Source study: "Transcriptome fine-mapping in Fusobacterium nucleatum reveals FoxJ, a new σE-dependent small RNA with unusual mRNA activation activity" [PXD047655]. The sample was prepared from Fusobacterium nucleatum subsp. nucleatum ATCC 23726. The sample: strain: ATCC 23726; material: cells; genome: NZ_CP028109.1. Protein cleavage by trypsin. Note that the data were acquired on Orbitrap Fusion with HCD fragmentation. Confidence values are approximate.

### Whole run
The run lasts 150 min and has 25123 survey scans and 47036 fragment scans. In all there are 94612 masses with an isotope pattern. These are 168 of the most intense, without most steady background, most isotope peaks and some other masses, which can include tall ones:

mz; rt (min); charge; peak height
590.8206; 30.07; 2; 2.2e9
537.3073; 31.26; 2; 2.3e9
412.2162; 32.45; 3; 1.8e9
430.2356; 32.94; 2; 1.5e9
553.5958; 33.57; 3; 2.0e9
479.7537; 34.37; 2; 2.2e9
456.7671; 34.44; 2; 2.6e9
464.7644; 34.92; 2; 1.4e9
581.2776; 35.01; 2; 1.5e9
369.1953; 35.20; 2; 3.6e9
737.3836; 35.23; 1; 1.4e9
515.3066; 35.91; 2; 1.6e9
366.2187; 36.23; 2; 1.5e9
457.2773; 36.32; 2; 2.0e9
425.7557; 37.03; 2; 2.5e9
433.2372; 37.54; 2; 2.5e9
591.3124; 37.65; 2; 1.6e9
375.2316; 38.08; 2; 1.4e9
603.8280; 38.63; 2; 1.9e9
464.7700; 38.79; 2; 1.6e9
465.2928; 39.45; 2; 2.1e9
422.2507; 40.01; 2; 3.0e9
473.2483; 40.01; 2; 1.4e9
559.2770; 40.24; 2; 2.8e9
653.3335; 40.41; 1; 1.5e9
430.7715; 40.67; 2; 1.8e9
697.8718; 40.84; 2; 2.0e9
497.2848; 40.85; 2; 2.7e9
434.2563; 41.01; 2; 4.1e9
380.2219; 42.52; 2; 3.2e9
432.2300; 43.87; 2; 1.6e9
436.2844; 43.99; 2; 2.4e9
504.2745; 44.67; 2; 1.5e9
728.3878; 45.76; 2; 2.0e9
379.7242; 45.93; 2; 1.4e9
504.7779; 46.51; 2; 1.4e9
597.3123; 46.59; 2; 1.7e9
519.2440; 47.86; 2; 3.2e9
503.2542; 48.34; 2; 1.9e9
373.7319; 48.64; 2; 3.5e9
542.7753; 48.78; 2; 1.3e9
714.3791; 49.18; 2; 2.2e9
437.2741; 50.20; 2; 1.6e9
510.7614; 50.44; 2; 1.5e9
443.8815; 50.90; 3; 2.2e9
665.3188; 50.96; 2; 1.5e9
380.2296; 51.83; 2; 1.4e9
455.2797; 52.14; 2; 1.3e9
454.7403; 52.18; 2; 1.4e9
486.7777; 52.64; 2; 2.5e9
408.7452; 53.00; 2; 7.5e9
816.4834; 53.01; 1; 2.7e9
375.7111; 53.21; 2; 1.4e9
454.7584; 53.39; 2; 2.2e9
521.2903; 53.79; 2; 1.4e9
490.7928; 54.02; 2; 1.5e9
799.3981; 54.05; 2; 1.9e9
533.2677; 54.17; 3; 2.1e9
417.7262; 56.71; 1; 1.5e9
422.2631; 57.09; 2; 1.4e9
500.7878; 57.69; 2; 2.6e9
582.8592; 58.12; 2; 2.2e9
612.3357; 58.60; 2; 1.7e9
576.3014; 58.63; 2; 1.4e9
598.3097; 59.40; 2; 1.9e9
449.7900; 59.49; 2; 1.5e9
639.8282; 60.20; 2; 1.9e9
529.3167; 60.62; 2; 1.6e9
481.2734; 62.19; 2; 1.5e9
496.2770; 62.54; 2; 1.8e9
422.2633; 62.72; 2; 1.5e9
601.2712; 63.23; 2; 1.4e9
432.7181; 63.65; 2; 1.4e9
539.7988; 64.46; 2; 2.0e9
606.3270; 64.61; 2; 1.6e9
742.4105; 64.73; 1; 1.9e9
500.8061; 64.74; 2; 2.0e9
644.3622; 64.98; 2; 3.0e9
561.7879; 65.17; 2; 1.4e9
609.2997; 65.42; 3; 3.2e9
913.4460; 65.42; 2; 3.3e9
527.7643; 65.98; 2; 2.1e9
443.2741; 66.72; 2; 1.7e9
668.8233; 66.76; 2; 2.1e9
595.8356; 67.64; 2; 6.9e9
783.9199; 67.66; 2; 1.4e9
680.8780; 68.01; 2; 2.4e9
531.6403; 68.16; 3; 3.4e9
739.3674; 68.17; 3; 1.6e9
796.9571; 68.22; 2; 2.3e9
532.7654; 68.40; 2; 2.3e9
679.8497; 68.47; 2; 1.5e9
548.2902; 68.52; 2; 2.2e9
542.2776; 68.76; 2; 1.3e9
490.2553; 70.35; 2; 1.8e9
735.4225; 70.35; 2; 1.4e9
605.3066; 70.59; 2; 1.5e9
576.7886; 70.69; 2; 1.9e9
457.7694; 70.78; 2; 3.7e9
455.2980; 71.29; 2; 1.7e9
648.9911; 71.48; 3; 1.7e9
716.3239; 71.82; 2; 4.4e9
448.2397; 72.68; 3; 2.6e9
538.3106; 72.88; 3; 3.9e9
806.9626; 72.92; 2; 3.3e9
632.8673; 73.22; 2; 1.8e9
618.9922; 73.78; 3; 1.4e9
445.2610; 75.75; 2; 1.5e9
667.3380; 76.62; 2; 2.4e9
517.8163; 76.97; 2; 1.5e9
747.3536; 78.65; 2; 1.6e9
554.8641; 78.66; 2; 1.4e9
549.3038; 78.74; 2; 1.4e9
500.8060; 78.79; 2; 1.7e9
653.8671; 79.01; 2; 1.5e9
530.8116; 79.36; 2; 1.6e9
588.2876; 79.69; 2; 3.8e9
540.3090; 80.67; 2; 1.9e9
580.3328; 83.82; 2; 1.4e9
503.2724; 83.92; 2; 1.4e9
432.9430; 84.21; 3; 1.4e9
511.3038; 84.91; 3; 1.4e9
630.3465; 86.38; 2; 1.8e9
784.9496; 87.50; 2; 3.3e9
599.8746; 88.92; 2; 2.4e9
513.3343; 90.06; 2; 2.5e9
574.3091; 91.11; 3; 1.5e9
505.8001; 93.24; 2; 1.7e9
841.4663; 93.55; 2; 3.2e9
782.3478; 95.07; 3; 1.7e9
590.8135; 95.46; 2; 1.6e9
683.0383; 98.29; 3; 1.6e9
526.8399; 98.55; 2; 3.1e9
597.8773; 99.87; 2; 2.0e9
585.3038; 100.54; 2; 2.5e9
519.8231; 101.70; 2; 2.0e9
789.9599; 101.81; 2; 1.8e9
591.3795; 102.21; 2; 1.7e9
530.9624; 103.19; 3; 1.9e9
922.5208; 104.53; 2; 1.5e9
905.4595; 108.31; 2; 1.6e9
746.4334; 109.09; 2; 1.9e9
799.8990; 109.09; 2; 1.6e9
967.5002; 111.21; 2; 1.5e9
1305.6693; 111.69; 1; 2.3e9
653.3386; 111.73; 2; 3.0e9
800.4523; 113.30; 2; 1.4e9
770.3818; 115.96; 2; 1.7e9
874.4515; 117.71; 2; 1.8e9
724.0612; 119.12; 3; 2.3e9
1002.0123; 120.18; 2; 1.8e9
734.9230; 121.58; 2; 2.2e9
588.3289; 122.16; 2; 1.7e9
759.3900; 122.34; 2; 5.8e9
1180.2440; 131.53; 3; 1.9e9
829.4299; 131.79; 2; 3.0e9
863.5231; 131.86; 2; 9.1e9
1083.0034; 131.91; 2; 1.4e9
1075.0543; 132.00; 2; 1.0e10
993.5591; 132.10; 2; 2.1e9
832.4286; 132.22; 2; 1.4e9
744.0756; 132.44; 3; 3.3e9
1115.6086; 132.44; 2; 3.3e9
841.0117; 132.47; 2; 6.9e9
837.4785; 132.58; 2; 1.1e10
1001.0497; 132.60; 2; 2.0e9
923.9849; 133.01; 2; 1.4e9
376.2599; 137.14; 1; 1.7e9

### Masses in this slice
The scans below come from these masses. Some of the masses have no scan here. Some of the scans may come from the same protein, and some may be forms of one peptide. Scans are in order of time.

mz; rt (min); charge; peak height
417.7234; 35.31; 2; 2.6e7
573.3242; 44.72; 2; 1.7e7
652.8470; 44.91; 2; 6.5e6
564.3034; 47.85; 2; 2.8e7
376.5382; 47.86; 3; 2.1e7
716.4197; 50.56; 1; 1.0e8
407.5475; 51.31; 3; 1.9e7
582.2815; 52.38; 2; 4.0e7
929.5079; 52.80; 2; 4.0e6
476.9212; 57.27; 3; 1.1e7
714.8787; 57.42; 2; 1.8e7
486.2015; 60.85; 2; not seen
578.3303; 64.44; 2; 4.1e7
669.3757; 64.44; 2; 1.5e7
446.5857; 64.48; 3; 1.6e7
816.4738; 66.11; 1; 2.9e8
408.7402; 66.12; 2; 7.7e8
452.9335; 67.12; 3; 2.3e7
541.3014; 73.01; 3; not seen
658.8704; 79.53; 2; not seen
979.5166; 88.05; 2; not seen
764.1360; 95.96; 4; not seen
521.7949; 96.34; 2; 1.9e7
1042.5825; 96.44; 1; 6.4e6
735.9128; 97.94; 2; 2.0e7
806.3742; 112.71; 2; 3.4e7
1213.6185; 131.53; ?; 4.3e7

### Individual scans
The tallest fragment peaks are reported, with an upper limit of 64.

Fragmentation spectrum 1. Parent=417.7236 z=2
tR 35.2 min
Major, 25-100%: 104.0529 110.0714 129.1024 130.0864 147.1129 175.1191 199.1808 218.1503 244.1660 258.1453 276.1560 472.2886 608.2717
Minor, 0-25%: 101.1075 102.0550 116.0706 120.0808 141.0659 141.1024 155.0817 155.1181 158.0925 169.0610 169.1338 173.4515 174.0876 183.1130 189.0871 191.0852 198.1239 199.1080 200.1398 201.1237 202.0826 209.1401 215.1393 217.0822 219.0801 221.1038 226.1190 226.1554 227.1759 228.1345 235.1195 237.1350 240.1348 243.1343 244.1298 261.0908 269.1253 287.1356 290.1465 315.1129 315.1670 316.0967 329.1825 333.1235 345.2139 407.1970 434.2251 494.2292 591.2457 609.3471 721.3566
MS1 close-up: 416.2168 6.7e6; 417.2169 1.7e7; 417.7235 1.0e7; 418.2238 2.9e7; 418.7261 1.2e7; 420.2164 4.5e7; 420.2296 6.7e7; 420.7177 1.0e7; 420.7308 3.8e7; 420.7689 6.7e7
Match: LINSMEK
Posterior probability: 0.99
Also possible: none in contention
Protein: Heat-inducible transcription repressor HrcA (hrcA, Q8RH08)
Annotated peaks:
101.11 imm K
102.06 imm E
104.05 imm M
129.10 y1-H2O
130.09 y1-NH3
147.11 y1
199.18 a2
227.18 b2
258.15 y2-H2O
276.16 y2
315.11 int(NSM-H2O)
315.17 int(INS)
333.12 int(NSM)
407.20 y3
494.23 y4
591.25 y5-NH3
608.27 y5
721.36 y6

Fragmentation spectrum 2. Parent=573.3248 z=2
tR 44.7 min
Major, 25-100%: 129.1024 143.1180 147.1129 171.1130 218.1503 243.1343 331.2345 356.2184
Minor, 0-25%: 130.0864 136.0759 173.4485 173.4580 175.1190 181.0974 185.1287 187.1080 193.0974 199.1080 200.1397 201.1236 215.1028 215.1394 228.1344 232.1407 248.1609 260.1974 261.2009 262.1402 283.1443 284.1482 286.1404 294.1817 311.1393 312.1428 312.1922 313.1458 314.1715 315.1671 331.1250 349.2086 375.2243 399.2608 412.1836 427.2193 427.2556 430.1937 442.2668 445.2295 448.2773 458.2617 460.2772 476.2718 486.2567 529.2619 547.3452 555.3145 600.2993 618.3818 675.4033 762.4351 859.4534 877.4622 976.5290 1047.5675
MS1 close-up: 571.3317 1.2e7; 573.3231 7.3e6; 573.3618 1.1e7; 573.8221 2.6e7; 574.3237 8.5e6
Match: LEEVSKEALK
Posterior probability: 0.80
Also possible: none in contention
Protein: AAA-ATPase-like domain-containing protein (EII28_11605, A0A3P1VKF5), if the peptide is right
Annotated peaks:
129.10 y1-H2O
130.09 y1-NH3
147.11 y1
215.14 a2
243.13 b2
260.20 y2
314.17 int(EAL)
331.23 y3
442.27 y4-H2O
460.28 y4
675.40 y6
Probably mixed in: VAVDSGAVVTTK (2+, m/z 573.82): b2 171.11, y2 248.16, y3 349.21, y4 448.28, b6 529.26, y5 547.35, b7 600.30, y6 618.38, y8 762.44, y9 877.46, y10 976.53, y11 1047.57

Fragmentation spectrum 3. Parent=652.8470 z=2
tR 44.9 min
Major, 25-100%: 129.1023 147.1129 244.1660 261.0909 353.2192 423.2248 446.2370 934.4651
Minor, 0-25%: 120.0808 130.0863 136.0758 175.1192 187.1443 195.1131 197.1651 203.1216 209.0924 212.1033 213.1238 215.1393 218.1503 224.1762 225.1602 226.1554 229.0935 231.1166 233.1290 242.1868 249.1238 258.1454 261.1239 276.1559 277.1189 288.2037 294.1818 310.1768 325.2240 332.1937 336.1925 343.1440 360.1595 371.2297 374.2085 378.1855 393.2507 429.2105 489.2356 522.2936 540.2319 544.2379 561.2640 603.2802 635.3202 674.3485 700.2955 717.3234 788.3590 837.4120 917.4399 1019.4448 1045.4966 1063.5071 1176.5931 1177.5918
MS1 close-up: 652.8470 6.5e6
Match: KLEPYLDNNAK
Posterior probability: 0.99
Also possible: none in contention
Protein: Prepilin-type cleavage/methylation N-terminal domain protein (gspG, D5RCZ7)
Annotated peaks:
129.10 y1-H2O
130.09 y1-NH3
136.08 imm Y
147.11 y1
218.15 y2
224.18 b2-H2O
225.16 b2-NH3
242.19 b2
332.19 y3
353.22 b3-H2O
371.23 b3
374.21 int(PYL)
429.21 y4-NH3
446.24 y4
489.24 int(PYLD)
544.24 y5-NH3
561.26 y5
603.28 int(PYLDN)
674.35 y6
717.32 int(PYLDNN)
837.41 y7
917.44 y8-NH3
934.47 y8
1045.50 y9-H2O
1063.51 y9
1176.59 y10
1177.59 y10 isotope

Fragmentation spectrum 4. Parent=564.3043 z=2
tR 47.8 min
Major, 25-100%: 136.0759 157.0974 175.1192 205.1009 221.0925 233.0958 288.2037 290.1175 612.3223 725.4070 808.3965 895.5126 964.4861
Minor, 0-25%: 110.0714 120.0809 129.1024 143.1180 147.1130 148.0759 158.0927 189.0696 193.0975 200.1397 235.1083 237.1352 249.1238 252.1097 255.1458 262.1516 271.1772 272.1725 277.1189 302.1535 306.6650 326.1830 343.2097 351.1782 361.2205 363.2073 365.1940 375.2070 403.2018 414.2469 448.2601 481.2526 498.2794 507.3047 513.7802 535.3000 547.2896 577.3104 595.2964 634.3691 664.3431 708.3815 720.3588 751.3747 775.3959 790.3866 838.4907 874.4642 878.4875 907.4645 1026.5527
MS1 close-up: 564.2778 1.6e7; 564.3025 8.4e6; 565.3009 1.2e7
Match: TMGLINHVSR
Posterior probability: 0.99
Also possible: none in contention
Protein: Heat-inducible transcription repressor HrcA (hrcA, Q8RH08)
Annotated peaks:
110.07 imm H
158.09 y1-NH3
175.12 y1
189.07 int(MG)
205.10 a2
233.10 b2
237.14 int(HV)
252.11 int(NH)
262.15 y2
290.12 b3
302.15 int(MGL)
306.67 y5^2+
343.21 y3-H2O
351.18 int(NHV)
361.22 y3
363.21 y6^2+
365.19 int(INH)
375.21 a4
403.20 b4
448.26 y8^2+
481.25 y4-NH3
498.28 y4
513.78 y9^2+
595.30 y5-NH3
612.32 y5
708.38 y6-NH3
725.41 y6
838.49 y7
878.49 y8-NH3
895.51 y8
1026.55 y9
Probably mixed in: YGVGSSYAAPR (2+, m/z 564.28): b2 221.09, y2 272.17, y4 414.25, y5 577.31, y6 664.34, y7 751.37, y8 808.40, y9 907.46, y10 964.49

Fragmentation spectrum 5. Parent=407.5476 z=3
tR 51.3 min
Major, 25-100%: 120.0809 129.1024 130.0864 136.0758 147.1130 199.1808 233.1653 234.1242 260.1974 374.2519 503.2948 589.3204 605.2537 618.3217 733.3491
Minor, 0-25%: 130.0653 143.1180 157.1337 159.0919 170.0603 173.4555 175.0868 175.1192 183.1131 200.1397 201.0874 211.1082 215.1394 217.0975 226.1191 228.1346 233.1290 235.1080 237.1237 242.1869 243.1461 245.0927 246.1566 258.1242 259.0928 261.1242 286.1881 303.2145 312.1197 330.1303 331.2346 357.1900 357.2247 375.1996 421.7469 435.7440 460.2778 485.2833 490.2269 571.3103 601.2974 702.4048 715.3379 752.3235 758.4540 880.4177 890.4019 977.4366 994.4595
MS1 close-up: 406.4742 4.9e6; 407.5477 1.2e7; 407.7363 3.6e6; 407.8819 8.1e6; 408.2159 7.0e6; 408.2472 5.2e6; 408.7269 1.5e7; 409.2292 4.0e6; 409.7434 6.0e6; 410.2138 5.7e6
Match: no reliable match

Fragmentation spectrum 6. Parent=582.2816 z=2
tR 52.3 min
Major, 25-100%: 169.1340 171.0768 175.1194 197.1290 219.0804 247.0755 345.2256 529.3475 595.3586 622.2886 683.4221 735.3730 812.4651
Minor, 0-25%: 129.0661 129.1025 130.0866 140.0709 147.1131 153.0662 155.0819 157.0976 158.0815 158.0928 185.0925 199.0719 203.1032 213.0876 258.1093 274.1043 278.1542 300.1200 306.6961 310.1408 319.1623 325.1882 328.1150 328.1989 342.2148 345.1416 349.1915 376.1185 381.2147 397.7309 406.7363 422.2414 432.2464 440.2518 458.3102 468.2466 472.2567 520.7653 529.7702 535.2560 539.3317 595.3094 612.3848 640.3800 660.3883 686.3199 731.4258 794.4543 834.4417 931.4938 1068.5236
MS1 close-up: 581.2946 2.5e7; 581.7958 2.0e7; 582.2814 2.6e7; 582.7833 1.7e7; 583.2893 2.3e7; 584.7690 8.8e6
Match: KNFSNYFDK at M+1
Posterior probability: 0.30
Also possible: none in contention
Protein: Site-specific DNA-methyltransferase (DNF10_08835, A0A323TVX0), if the peptide is right
Annotated peaks:
129.10 y1-H2O
130.09 y1-NH3
147.11 y1
686.32 y5

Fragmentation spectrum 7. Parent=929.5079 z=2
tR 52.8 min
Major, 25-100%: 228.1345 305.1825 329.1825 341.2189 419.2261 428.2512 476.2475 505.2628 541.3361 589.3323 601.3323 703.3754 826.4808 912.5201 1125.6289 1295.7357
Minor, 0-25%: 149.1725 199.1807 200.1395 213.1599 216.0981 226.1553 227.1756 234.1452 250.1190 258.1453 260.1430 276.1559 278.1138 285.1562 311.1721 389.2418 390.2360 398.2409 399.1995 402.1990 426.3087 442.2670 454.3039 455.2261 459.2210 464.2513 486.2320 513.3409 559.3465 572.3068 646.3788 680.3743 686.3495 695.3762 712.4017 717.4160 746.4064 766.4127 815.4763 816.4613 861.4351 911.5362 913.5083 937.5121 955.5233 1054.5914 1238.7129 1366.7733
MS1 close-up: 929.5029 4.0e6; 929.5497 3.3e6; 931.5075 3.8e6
Match: LTNYAGIAVEPKPDNKK
Posterior probability: 0.98
Also possible: none in contention
Protein: Heat-inducible transcription repressor HrcA (hrcA, Q8RH08)
Annotated peaks:
311.17 b3-H2O
329.18 b3
341.22 int(GIAV)
455.23 int(KPDN)
601.33 y5
680.37 int(PKPDNK)
712.40 y6-NH3
826.48 y7
937.51 y8-H2O
955.52 y8
1054.59 y9
1125.63 y10
1238.71 y11
1295.74 y12
1366.77 y13

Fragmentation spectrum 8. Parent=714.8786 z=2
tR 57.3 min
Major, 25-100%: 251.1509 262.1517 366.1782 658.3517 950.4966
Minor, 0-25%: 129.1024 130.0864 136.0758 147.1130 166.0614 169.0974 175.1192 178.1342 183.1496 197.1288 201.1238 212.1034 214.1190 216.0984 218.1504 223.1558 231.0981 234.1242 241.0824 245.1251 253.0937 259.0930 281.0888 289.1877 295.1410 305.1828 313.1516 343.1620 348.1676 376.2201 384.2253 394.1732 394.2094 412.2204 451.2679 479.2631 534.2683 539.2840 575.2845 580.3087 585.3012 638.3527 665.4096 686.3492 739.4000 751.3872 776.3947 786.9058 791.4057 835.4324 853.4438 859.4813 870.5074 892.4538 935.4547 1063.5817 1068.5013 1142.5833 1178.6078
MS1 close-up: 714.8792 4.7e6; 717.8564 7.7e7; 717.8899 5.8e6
Match: LHDIPNTVYSAAK
Posterior probability: 0.99
Also possible: none in contention
Protein: Orotidine 5'-phosphate decarboxylase (pyrF, D5RC83)
Annotated peaks:
129.10 y1-H2O
130.09 y1-NH3
136.08 imm Y
147.11 y1
201.12 y2-NH3
212.10 int(PN)
216.10 int(NT)
218.15 y2
223.16 a2
251.15 b2
253.09 int(HD)
289.19 y3
295.14 int(PNT-H2O)
313.15 int(PNT)
348.17 b3-H2O
366.18 b3
376.22 y4
412.22 int(PNTV)
451.27 a4
479.26 b4
539.28 y5
575.28 int(PNTVY)
638.35 y6
739.40 y7
791.41 b7
835.43 y8-H2O
853.44 y8
950.50 y9
1063.58 y10
1178.61 y11

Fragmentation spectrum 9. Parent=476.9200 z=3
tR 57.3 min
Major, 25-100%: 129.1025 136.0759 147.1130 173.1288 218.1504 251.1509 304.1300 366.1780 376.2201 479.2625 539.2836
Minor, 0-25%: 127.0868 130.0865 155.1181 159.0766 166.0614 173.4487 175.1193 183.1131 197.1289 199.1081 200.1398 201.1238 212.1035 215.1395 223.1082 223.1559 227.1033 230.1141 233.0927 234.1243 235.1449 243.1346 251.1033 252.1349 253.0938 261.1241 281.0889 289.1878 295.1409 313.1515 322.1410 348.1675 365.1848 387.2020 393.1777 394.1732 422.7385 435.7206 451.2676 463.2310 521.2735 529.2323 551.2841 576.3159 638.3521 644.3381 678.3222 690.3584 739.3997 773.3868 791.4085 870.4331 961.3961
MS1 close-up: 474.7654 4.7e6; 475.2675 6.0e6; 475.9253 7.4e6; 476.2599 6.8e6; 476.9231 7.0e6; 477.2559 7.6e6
Same neutral mass as scan 8, in a different charge state and at about the same time. The peaks in common include scan 8's b7, y1, y2, y3, y4, y5, y6 and y7.
Match: LHDIPNTVYSAAK
Posterior probability: 0.99
Also possible: none in contention
Protein: Orotidine 5'-phosphate decarboxylase (pyrF, D5RC83)
Annotated peaks:
129.10 y1-H2O
130.09 y1-NH3
136.08 imm Y
147.11 y1
159.08 int(SA)
200.14 y2-H2O
201.12 y2-NH3
212.10 int(PN)
218.15 y2
223.11 int(YS-CO)
223.16 a2
230.11 int(SAA)
233.09 int(YS-H2O)
251.10 int(YS)
251.15 b2
253.09 int(HD)
289.19 y3
295.14 int(PNT-H2O)
304.13 int(YSA-H2O)
313.15 int(PNT)
322.14 int(YSA)
348.17 b3-H2O
366.18 b3
376.22 y4
387.20 b7-H2O^2+
393.18 int(YSAA)
451.27 a4
463.23 int(HDIP)
479.26 b4
521.27 y5-H2O
539.28 y5
576.32 b5
638.35 y6
690.36 b6
739.40 y7
791.41 b7

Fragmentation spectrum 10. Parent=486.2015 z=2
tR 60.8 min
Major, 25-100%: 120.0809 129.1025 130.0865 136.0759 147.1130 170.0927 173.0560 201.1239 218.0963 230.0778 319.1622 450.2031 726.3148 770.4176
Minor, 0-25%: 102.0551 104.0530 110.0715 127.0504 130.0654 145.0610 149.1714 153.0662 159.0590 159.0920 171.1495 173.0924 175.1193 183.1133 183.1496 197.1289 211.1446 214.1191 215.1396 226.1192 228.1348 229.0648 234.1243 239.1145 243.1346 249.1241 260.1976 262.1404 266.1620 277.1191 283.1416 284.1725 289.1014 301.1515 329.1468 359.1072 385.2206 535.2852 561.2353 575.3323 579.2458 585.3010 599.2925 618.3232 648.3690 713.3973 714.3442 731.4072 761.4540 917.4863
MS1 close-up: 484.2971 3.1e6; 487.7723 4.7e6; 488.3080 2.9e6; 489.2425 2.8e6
Match: NMFEMGDK
Posterior probability: 0.99
Also possible: none in contention
Protein: Orotidine 5'-phosphate decarboxylase (pyrF, D5RC83)
Annotated peaks:
102.06 imm E
104.05 imm M
120.08 imm F
129.10 y1-H2O
130.09 y1-NH3
147.11 y1
218.10 a2
229.06 b2-NH3
262.14 y2
301.15 y3-H2O
319.16 y3
450.20 y4
561.24 y5-H2O
579.25 y5
726.31 y6

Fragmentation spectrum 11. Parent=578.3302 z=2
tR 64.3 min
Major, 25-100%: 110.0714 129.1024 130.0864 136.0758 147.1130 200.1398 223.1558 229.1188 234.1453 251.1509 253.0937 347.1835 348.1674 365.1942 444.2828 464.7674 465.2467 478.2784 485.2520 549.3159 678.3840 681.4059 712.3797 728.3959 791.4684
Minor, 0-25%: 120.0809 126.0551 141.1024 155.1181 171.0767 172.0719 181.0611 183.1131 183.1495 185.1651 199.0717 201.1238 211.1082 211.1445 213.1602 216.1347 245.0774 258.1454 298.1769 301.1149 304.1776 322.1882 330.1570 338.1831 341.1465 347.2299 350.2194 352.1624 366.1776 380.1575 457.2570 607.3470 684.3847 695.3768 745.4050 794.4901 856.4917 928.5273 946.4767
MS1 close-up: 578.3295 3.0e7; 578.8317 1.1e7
Match: NIHLAYPISK
Posterior probability: 0.99
Also possible: none in contention
Protein: Heat-inducible transcription repressor HrcA (hrcA, Q8RH08)
Annotated peaks:
110.07 imm H
129.10 y1-H2O
130.09 y1-NH3
136.08 imm Y
147.11 y1
183.11 int(IS-H2O)
183.15 int(PI-CO)
200.14 a2
201.12 int(IS)
211.11 b2-NH3
211.14 int(PI)
216.13 y2-H2O
223.16 int(IH-CO)
234.15 y2
251.15 int(IH)
298.18 int(PIS)
304.18 y5^2+
322.19 int(HLA)
347.18 b3-H2O
347.23 y3
348.17 b3-NH3
365.19 b3
444.28 y4
464.77 y8^2+
478.28 b4
485.25 int(HLAY)
549.32 b5
607.35 y5
678.38 y6
684.38 a6
712.38 b6
791.47 y7
928.53 y8

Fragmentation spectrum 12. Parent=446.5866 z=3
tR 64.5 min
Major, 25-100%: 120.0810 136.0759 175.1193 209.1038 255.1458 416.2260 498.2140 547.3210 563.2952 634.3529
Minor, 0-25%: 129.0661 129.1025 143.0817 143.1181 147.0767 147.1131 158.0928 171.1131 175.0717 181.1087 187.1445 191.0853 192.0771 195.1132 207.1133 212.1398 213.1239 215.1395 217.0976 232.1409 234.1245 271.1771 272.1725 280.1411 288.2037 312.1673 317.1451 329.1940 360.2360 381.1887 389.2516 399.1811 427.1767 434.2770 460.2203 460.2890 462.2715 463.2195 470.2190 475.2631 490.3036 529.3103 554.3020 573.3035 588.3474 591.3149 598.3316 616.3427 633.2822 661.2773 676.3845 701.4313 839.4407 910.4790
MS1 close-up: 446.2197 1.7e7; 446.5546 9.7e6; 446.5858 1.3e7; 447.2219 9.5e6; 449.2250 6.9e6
Match: KYGIELSSATIR
Posterior probability: 0.99
Also possible: none in contention
Protein: Heat-inducible transcription repressor HrcA (hrcA, Q8RH08)
Annotated peaks:
136.08 imm Y
158.09 y1-NH3
175.12 y1
271.18 y2-NH3
288.20 y2
389.25 y3
434.28 a4
460.29 y4
462.27 b4
463.22 int(YGIE)
529.31 y5-H2O
547.32 y5
573.30 b5-H2O
591.31 b5
616.34 y6-H2O
634.35 y6
Probably mixed in: SMAHAYLFSGPR (3+, m/z 446.22): y2 272.17, y3 329.19, y4 416.23, b4 427.18, b5 498.21, y5 563.30, b6 661.28, y7 839.44, y8 910.48

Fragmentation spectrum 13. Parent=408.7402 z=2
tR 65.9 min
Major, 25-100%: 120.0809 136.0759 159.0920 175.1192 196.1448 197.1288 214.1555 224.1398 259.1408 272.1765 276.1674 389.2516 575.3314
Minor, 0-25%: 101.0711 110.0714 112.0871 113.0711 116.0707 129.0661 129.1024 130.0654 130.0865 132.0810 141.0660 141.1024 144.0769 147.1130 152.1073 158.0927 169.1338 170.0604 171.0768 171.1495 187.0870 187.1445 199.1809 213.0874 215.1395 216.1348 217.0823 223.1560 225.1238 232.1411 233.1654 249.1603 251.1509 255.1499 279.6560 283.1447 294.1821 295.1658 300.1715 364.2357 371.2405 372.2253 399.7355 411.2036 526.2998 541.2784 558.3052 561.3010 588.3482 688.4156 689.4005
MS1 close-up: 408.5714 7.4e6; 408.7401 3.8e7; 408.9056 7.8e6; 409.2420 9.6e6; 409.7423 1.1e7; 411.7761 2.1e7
Match: QIVMLGR
Posterior probability: 0.95
Also possible: none in contention
Protein: FtsK/SpoIIIE domain-containing protein (PSR69_09160, A0AAX3MCX5)
Annotated peaks:
101.07 a1
112.09 imm R-NH3
158.09 y1-NH3
175.12 y1
214.16 a2
224.14 b2-H2O
225.12 b2-NH3
232.14 y2
279.66 y5-NH3^2+
399.74 precursor-H2O^2+
558.31 y5-NH3
575.33 y5
688.42 y6

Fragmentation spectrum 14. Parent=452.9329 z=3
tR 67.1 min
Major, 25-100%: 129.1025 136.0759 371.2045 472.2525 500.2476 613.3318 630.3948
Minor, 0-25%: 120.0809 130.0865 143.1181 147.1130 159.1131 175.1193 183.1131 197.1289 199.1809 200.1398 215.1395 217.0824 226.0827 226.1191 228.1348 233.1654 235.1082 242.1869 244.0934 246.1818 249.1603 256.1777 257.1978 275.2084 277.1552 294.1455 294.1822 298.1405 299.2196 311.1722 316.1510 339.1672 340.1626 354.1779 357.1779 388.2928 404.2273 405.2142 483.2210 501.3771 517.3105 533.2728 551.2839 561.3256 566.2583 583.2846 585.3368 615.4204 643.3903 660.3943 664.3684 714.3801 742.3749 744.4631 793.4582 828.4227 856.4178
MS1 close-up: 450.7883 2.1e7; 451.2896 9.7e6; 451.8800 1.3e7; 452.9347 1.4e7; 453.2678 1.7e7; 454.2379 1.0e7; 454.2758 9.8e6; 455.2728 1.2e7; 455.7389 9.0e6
Match: RVDELENILKK
Posterior probability: 0.99
Also possible: none in contention
Protein: Heat-inducible transcription repressor HrcA (hrcA, Q8RH08)
Annotated peaks:
120.08 b2-NH3^2+
129.10 y1-H2O
130.09 y1-NH3
147.11 y1
200.14 int(NI-CO)
226.08 int(EN-H2O)
228.13 int(NI)
242.19 int(LK)
244.09 int(EN)
256.18 b2
257.20 y2-H2O
275.21 y2
339.17 int(LEN-H2O)
354.18 b3-NH3
357.18 int(LEN)
371.20 b3
388.29 y3
472.25 a4
483.22 b4-NH3
500.25 b4
501.38 y4
585.34 a5
613.33 b5
615.42 y5
714.38 a6
742.37 b6
744.46 y6
828.42 a7
856.42 b7

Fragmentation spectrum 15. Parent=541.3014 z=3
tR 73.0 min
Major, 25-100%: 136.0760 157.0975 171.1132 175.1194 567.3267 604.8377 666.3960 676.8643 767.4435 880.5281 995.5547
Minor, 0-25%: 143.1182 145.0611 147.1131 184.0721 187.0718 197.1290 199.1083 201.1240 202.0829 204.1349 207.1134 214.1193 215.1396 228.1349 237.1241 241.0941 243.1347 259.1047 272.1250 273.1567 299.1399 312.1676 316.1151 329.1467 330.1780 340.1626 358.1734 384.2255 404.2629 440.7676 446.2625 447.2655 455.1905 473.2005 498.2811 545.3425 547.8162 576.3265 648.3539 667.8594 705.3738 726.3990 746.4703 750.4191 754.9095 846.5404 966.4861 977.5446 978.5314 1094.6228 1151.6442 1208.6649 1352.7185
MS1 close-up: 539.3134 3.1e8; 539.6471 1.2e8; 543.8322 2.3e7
Match: no reliable match

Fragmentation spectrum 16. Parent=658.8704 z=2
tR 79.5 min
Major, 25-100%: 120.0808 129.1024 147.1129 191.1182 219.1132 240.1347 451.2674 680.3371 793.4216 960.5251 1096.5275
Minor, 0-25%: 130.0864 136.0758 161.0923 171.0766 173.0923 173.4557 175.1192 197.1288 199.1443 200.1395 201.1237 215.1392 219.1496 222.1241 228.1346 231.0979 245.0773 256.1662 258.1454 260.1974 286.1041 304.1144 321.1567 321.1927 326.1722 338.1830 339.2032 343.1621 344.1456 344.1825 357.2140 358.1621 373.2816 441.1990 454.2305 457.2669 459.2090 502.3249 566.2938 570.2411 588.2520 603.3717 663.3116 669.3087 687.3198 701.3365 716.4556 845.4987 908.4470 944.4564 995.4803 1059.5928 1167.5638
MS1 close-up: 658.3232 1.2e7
Match: EKVDELTEILK
Posterior probability: 0.99
Also possible: none in contention
Protein: Glyoxalase family protein (gloA2, D5RAF0)
Annotated peaks:
129.10 y1-H2O
130.09 y1-NH3
147.11 y1
240.13 b2-H2O
258.15 b2
260.20 y2
326.17 int(ELT-H2O)
339.20 b3-H2O
344.15 int(VDE)
344.18 int(ELT)
357.21 b3
358.16 int(DEL)
373.28 y3
454.23 b4-H2O
457.27 int(LTEI)
459.21 int(DELT)
502.32 y4
603.37 y5
716.46 y6
845.50 y7
944.46 b8
960.53 y8
1059.59 y9
Probably mixed in: FATSDLNDLYR (2+, m/z 657.82): y1 175.12, b2 219.11, y2 338.18, y3 451.27, y4 566.29, y5 680.34, y6 793.42, y7 908.45, y8 995.48, y9 1096.53, y10 1167.56

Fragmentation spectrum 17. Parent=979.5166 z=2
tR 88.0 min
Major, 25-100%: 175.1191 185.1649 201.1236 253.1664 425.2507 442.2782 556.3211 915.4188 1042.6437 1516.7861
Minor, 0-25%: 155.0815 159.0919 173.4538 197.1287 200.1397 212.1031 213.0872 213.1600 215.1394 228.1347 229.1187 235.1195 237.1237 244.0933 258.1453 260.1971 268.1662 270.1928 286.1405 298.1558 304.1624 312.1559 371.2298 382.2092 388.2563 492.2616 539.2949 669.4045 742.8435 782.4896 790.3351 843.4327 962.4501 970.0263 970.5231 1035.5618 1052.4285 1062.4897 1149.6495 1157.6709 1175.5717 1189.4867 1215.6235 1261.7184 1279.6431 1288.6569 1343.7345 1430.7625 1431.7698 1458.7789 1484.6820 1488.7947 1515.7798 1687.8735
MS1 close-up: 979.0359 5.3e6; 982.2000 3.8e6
Match: IREQSGEDFIIINPGIR at M+1
Posterior probability: 0.90
Also possible: none in contention
Protein: Orotidine 5'-phosphate decarboxylase (pyrF, D5RC83)
Annotated peaks:
155.08 int(PG)
175.12 y1
200.14 int(IN-CO)
212.10 int(NP)
228.13 int(IN)
253.17 b2-NH3
268.17 int(PGI)
270.19 b2
382.21 b3-NH3
425.25 y4-NH3
442.28 y4
539.29 y5-NH3
556.32 y5
669.40 y6
782.49 y7
915.42 b8
970.03 precursor-H2O^2+
970.52 precursor-NH3^2+
1042.64 y9
1062.49 b9
1157.67 y10
1175.57 b10
1288.66 b11
1343.73 y12
1430.76 y13
1431.77 y13 isotope
1515.78 b13
1516.79 b13 isotope
1687.87 y15

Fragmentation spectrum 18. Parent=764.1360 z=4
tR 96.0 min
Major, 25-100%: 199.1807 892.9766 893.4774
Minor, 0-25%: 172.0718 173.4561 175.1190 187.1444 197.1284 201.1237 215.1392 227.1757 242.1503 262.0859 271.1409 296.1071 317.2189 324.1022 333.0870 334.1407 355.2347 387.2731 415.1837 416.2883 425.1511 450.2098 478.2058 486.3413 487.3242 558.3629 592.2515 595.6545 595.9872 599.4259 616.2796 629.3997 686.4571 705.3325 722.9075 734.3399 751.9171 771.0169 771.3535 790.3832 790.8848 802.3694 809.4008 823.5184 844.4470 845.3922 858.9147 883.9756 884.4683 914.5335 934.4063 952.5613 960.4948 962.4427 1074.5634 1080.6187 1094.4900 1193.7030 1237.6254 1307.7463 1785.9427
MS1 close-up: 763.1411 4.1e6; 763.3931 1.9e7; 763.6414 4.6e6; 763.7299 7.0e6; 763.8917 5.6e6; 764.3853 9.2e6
Match: unknown

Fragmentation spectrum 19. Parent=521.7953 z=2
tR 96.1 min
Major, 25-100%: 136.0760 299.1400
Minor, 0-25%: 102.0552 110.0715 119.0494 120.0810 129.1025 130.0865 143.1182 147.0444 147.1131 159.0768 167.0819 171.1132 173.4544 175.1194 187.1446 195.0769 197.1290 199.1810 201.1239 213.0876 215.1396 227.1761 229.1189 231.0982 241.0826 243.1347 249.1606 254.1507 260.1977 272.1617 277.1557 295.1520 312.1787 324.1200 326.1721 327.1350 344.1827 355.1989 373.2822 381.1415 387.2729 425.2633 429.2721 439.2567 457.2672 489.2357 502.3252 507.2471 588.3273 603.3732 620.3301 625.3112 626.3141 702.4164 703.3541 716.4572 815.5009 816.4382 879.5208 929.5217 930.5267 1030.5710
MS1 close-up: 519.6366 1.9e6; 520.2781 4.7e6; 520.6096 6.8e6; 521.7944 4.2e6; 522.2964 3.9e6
Match: YYLTELLK
Posterior probability: 0.99
Also possible: none in contention
Protein: Heat-inducible transcription repressor HrcA (hrcA, Q8RH08)
Annotated peaks:
102.06 imm E
129.10 y1-H2O
130.09 y1-NH3
136.08 imm Y
147.11 y1
187.14 int(LT-CO)
197.13 int(LT-H2O)
199.18 int(LL-CO)
213.09 int(TE-H2O)
215.14 int(LT)
227.18 int(LL)
231.10 int(TE)
243.13 int(EL)
249.16 int(YL-CO)
260.20 y2
277.16 int(YL)
299.14 a2
326.17 int(LTE-H2O)
327.14 b2
344.18 int(LTE)
373.28 y3
457.27 int(LTEL)
502.33 y4
507.25 int(YLTE)
603.37 y5
716.46 y6
879.52 y7

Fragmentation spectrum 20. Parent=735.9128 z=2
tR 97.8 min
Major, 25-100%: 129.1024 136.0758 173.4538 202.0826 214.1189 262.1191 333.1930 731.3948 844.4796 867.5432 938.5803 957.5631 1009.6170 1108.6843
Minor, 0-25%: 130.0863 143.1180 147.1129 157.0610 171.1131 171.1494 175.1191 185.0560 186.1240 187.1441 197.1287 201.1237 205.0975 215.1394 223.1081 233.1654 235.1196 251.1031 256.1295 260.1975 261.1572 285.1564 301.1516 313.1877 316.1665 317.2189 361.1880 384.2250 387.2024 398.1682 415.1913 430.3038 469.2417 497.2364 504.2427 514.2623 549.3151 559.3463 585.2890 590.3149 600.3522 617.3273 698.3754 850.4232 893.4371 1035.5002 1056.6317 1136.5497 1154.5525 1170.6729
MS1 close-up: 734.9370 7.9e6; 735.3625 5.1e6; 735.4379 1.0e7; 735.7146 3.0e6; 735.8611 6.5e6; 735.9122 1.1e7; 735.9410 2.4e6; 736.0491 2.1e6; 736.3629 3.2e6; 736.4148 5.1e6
Match: SNVNVILGDELGIK
Posterior probability: 0.99
Also possible: none in contention
Protein: Heat-inducible transcription repressor HrcA (hrcA, Q8RH08)
Annotated peaks:
129.10 y1-H2O
130.09 y1-NH3
147.11 y1
185.06 b2-NH3
202.08 b2
260.20 y2
301.15 b3
313.19 int(VNV)
317.22 y3
387.20 a4
398.17 b4-NH3
415.19 b4
430.30 y4
497.24 b5-NH3
514.26 b5
559.35 y5
731.39 y7
844.48 y8
957.56 y9
1056.63 y10
1170.67 y11
Probably mixed in: FGGVVAAPVVGNIIR (2+, m/z 734.94): y1 175.12, b2 205.10, b3 262.12, b4 361.19, y8 867.54, y9 938.58, y10 1009.62, y11 1108.68

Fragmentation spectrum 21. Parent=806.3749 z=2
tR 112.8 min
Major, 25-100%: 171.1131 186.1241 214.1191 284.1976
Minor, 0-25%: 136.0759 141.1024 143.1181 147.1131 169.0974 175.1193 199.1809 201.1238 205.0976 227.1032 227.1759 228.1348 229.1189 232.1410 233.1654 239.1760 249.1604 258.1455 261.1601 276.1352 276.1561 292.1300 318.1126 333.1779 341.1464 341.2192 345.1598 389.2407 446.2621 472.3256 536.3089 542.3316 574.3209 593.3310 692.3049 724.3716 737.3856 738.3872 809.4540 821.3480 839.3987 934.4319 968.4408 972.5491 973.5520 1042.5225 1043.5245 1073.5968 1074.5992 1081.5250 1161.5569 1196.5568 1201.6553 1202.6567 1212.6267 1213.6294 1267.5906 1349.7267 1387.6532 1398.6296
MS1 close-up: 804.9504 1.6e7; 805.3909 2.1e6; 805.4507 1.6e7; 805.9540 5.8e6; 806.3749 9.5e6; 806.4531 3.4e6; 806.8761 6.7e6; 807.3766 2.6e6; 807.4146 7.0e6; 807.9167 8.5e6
Match: NVMADLEDMGFIEK
Posterior probability: 0.99
Also possible: none in contention
Protein: Heat-inducible transcription repressor HrcA (hrcA, Q8RH08)
Annotated peaks:
147.11 y1
186.12 a2
214.12 b2
258.15 y2-H2O
276.16 y2
318.11 int(MAD)
345.16 b3
389.24 y3
536.31 y4
593.33 y5
724.37 y6
839.40 y7
968.44 y8
1081.53 y9
1196.56 y10
1267.59 y11
1398.63 y12
Probably mixed in: VAIIGLGTFYQLGEK (2+, m/z 804.95): b2 171.11, b3 284.20, y3 333.18, y4 446.26, y5 574.32, y6 737.39, y9 1042.52, y11 1212.63

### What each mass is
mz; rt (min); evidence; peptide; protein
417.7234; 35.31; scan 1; LINSMEK; hrcA
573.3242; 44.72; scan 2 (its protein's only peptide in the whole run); LEEVSKEALK (uncertain); AAA-ATPase-like domain-containing protein (A0A3P1VKF5), if the peptide is right (rests on one peptide)
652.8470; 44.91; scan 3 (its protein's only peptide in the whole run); KLEPYLDNNAK; gspG (rests on one peptide)
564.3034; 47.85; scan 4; TMGLINHVSR; hrcA
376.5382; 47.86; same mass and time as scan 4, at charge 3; TMGLINHVSR; hrcA
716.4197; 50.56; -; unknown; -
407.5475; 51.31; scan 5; unknown; -
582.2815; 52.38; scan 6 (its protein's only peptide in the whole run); KNFSNYFDK at M+1 (only a guess); Site-specific DNA-methyltransferase (A0A323TVX0), if the peptide is right (rests on one peptide)
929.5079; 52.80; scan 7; LTNYAGIAVEPKPDNKK; hrcA
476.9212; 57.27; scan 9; LHDIPNTVYSAAK; pyrF
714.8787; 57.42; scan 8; LHDIPNTVYSAAK; pyrF
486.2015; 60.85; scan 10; NMFEMGDK; pyrF
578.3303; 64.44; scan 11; NIHLAYPISK; hrcA
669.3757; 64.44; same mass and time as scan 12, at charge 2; KYGIELSSATIR; hrcA
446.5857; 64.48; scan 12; KYGIELSSATIR; hrcA
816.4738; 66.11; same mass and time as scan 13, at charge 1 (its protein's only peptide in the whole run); QIVMLGR; FtsK/SpoIIIE domain-containing protein (A0AAX3MCX5) (rests on one peptide)
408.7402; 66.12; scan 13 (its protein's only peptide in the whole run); QIVMLGR; FtsK/SpoIIIE domain-containing protein (A0AAX3MCX5) (rests on one peptide)
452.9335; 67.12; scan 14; RVDELENILKK; hrcA
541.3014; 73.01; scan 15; unknown; -
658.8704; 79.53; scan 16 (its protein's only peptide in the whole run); EKVDELTEILK; gloA2 (rests on one peptide)
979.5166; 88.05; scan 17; IREQSGEDFIIINPGIR at M+1; pyrF
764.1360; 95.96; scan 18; unknown; -
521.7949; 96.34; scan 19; YYLTELLK; hrcA
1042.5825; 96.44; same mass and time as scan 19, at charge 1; YYLTELLK; hrcA
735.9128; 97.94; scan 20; SNVNVILGDELGIK; hrcA
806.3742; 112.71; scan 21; NVMADLEDMGFIEK; hrcA
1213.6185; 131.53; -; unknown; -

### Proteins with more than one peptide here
- Scans 1, 4, 7, 11, 12, 14, 19, 20 and 21: 9 peptides of Heat-inducible transcription repressor HrcA (hrcA, Q8RH08). These scans cover residues 44-69, 85-92, 111-121, 129-145, 174-183, 278-291, 325-334 and 339-345 of its 351 residues.
- Scans 8, 9, 10 and 17: 3 peptides of Orotidine 5'-phosphate decarboxylase (pyrF, D5RC83). These scans cover residues 62-74, 164-180 and 227-234 of its 237 residues.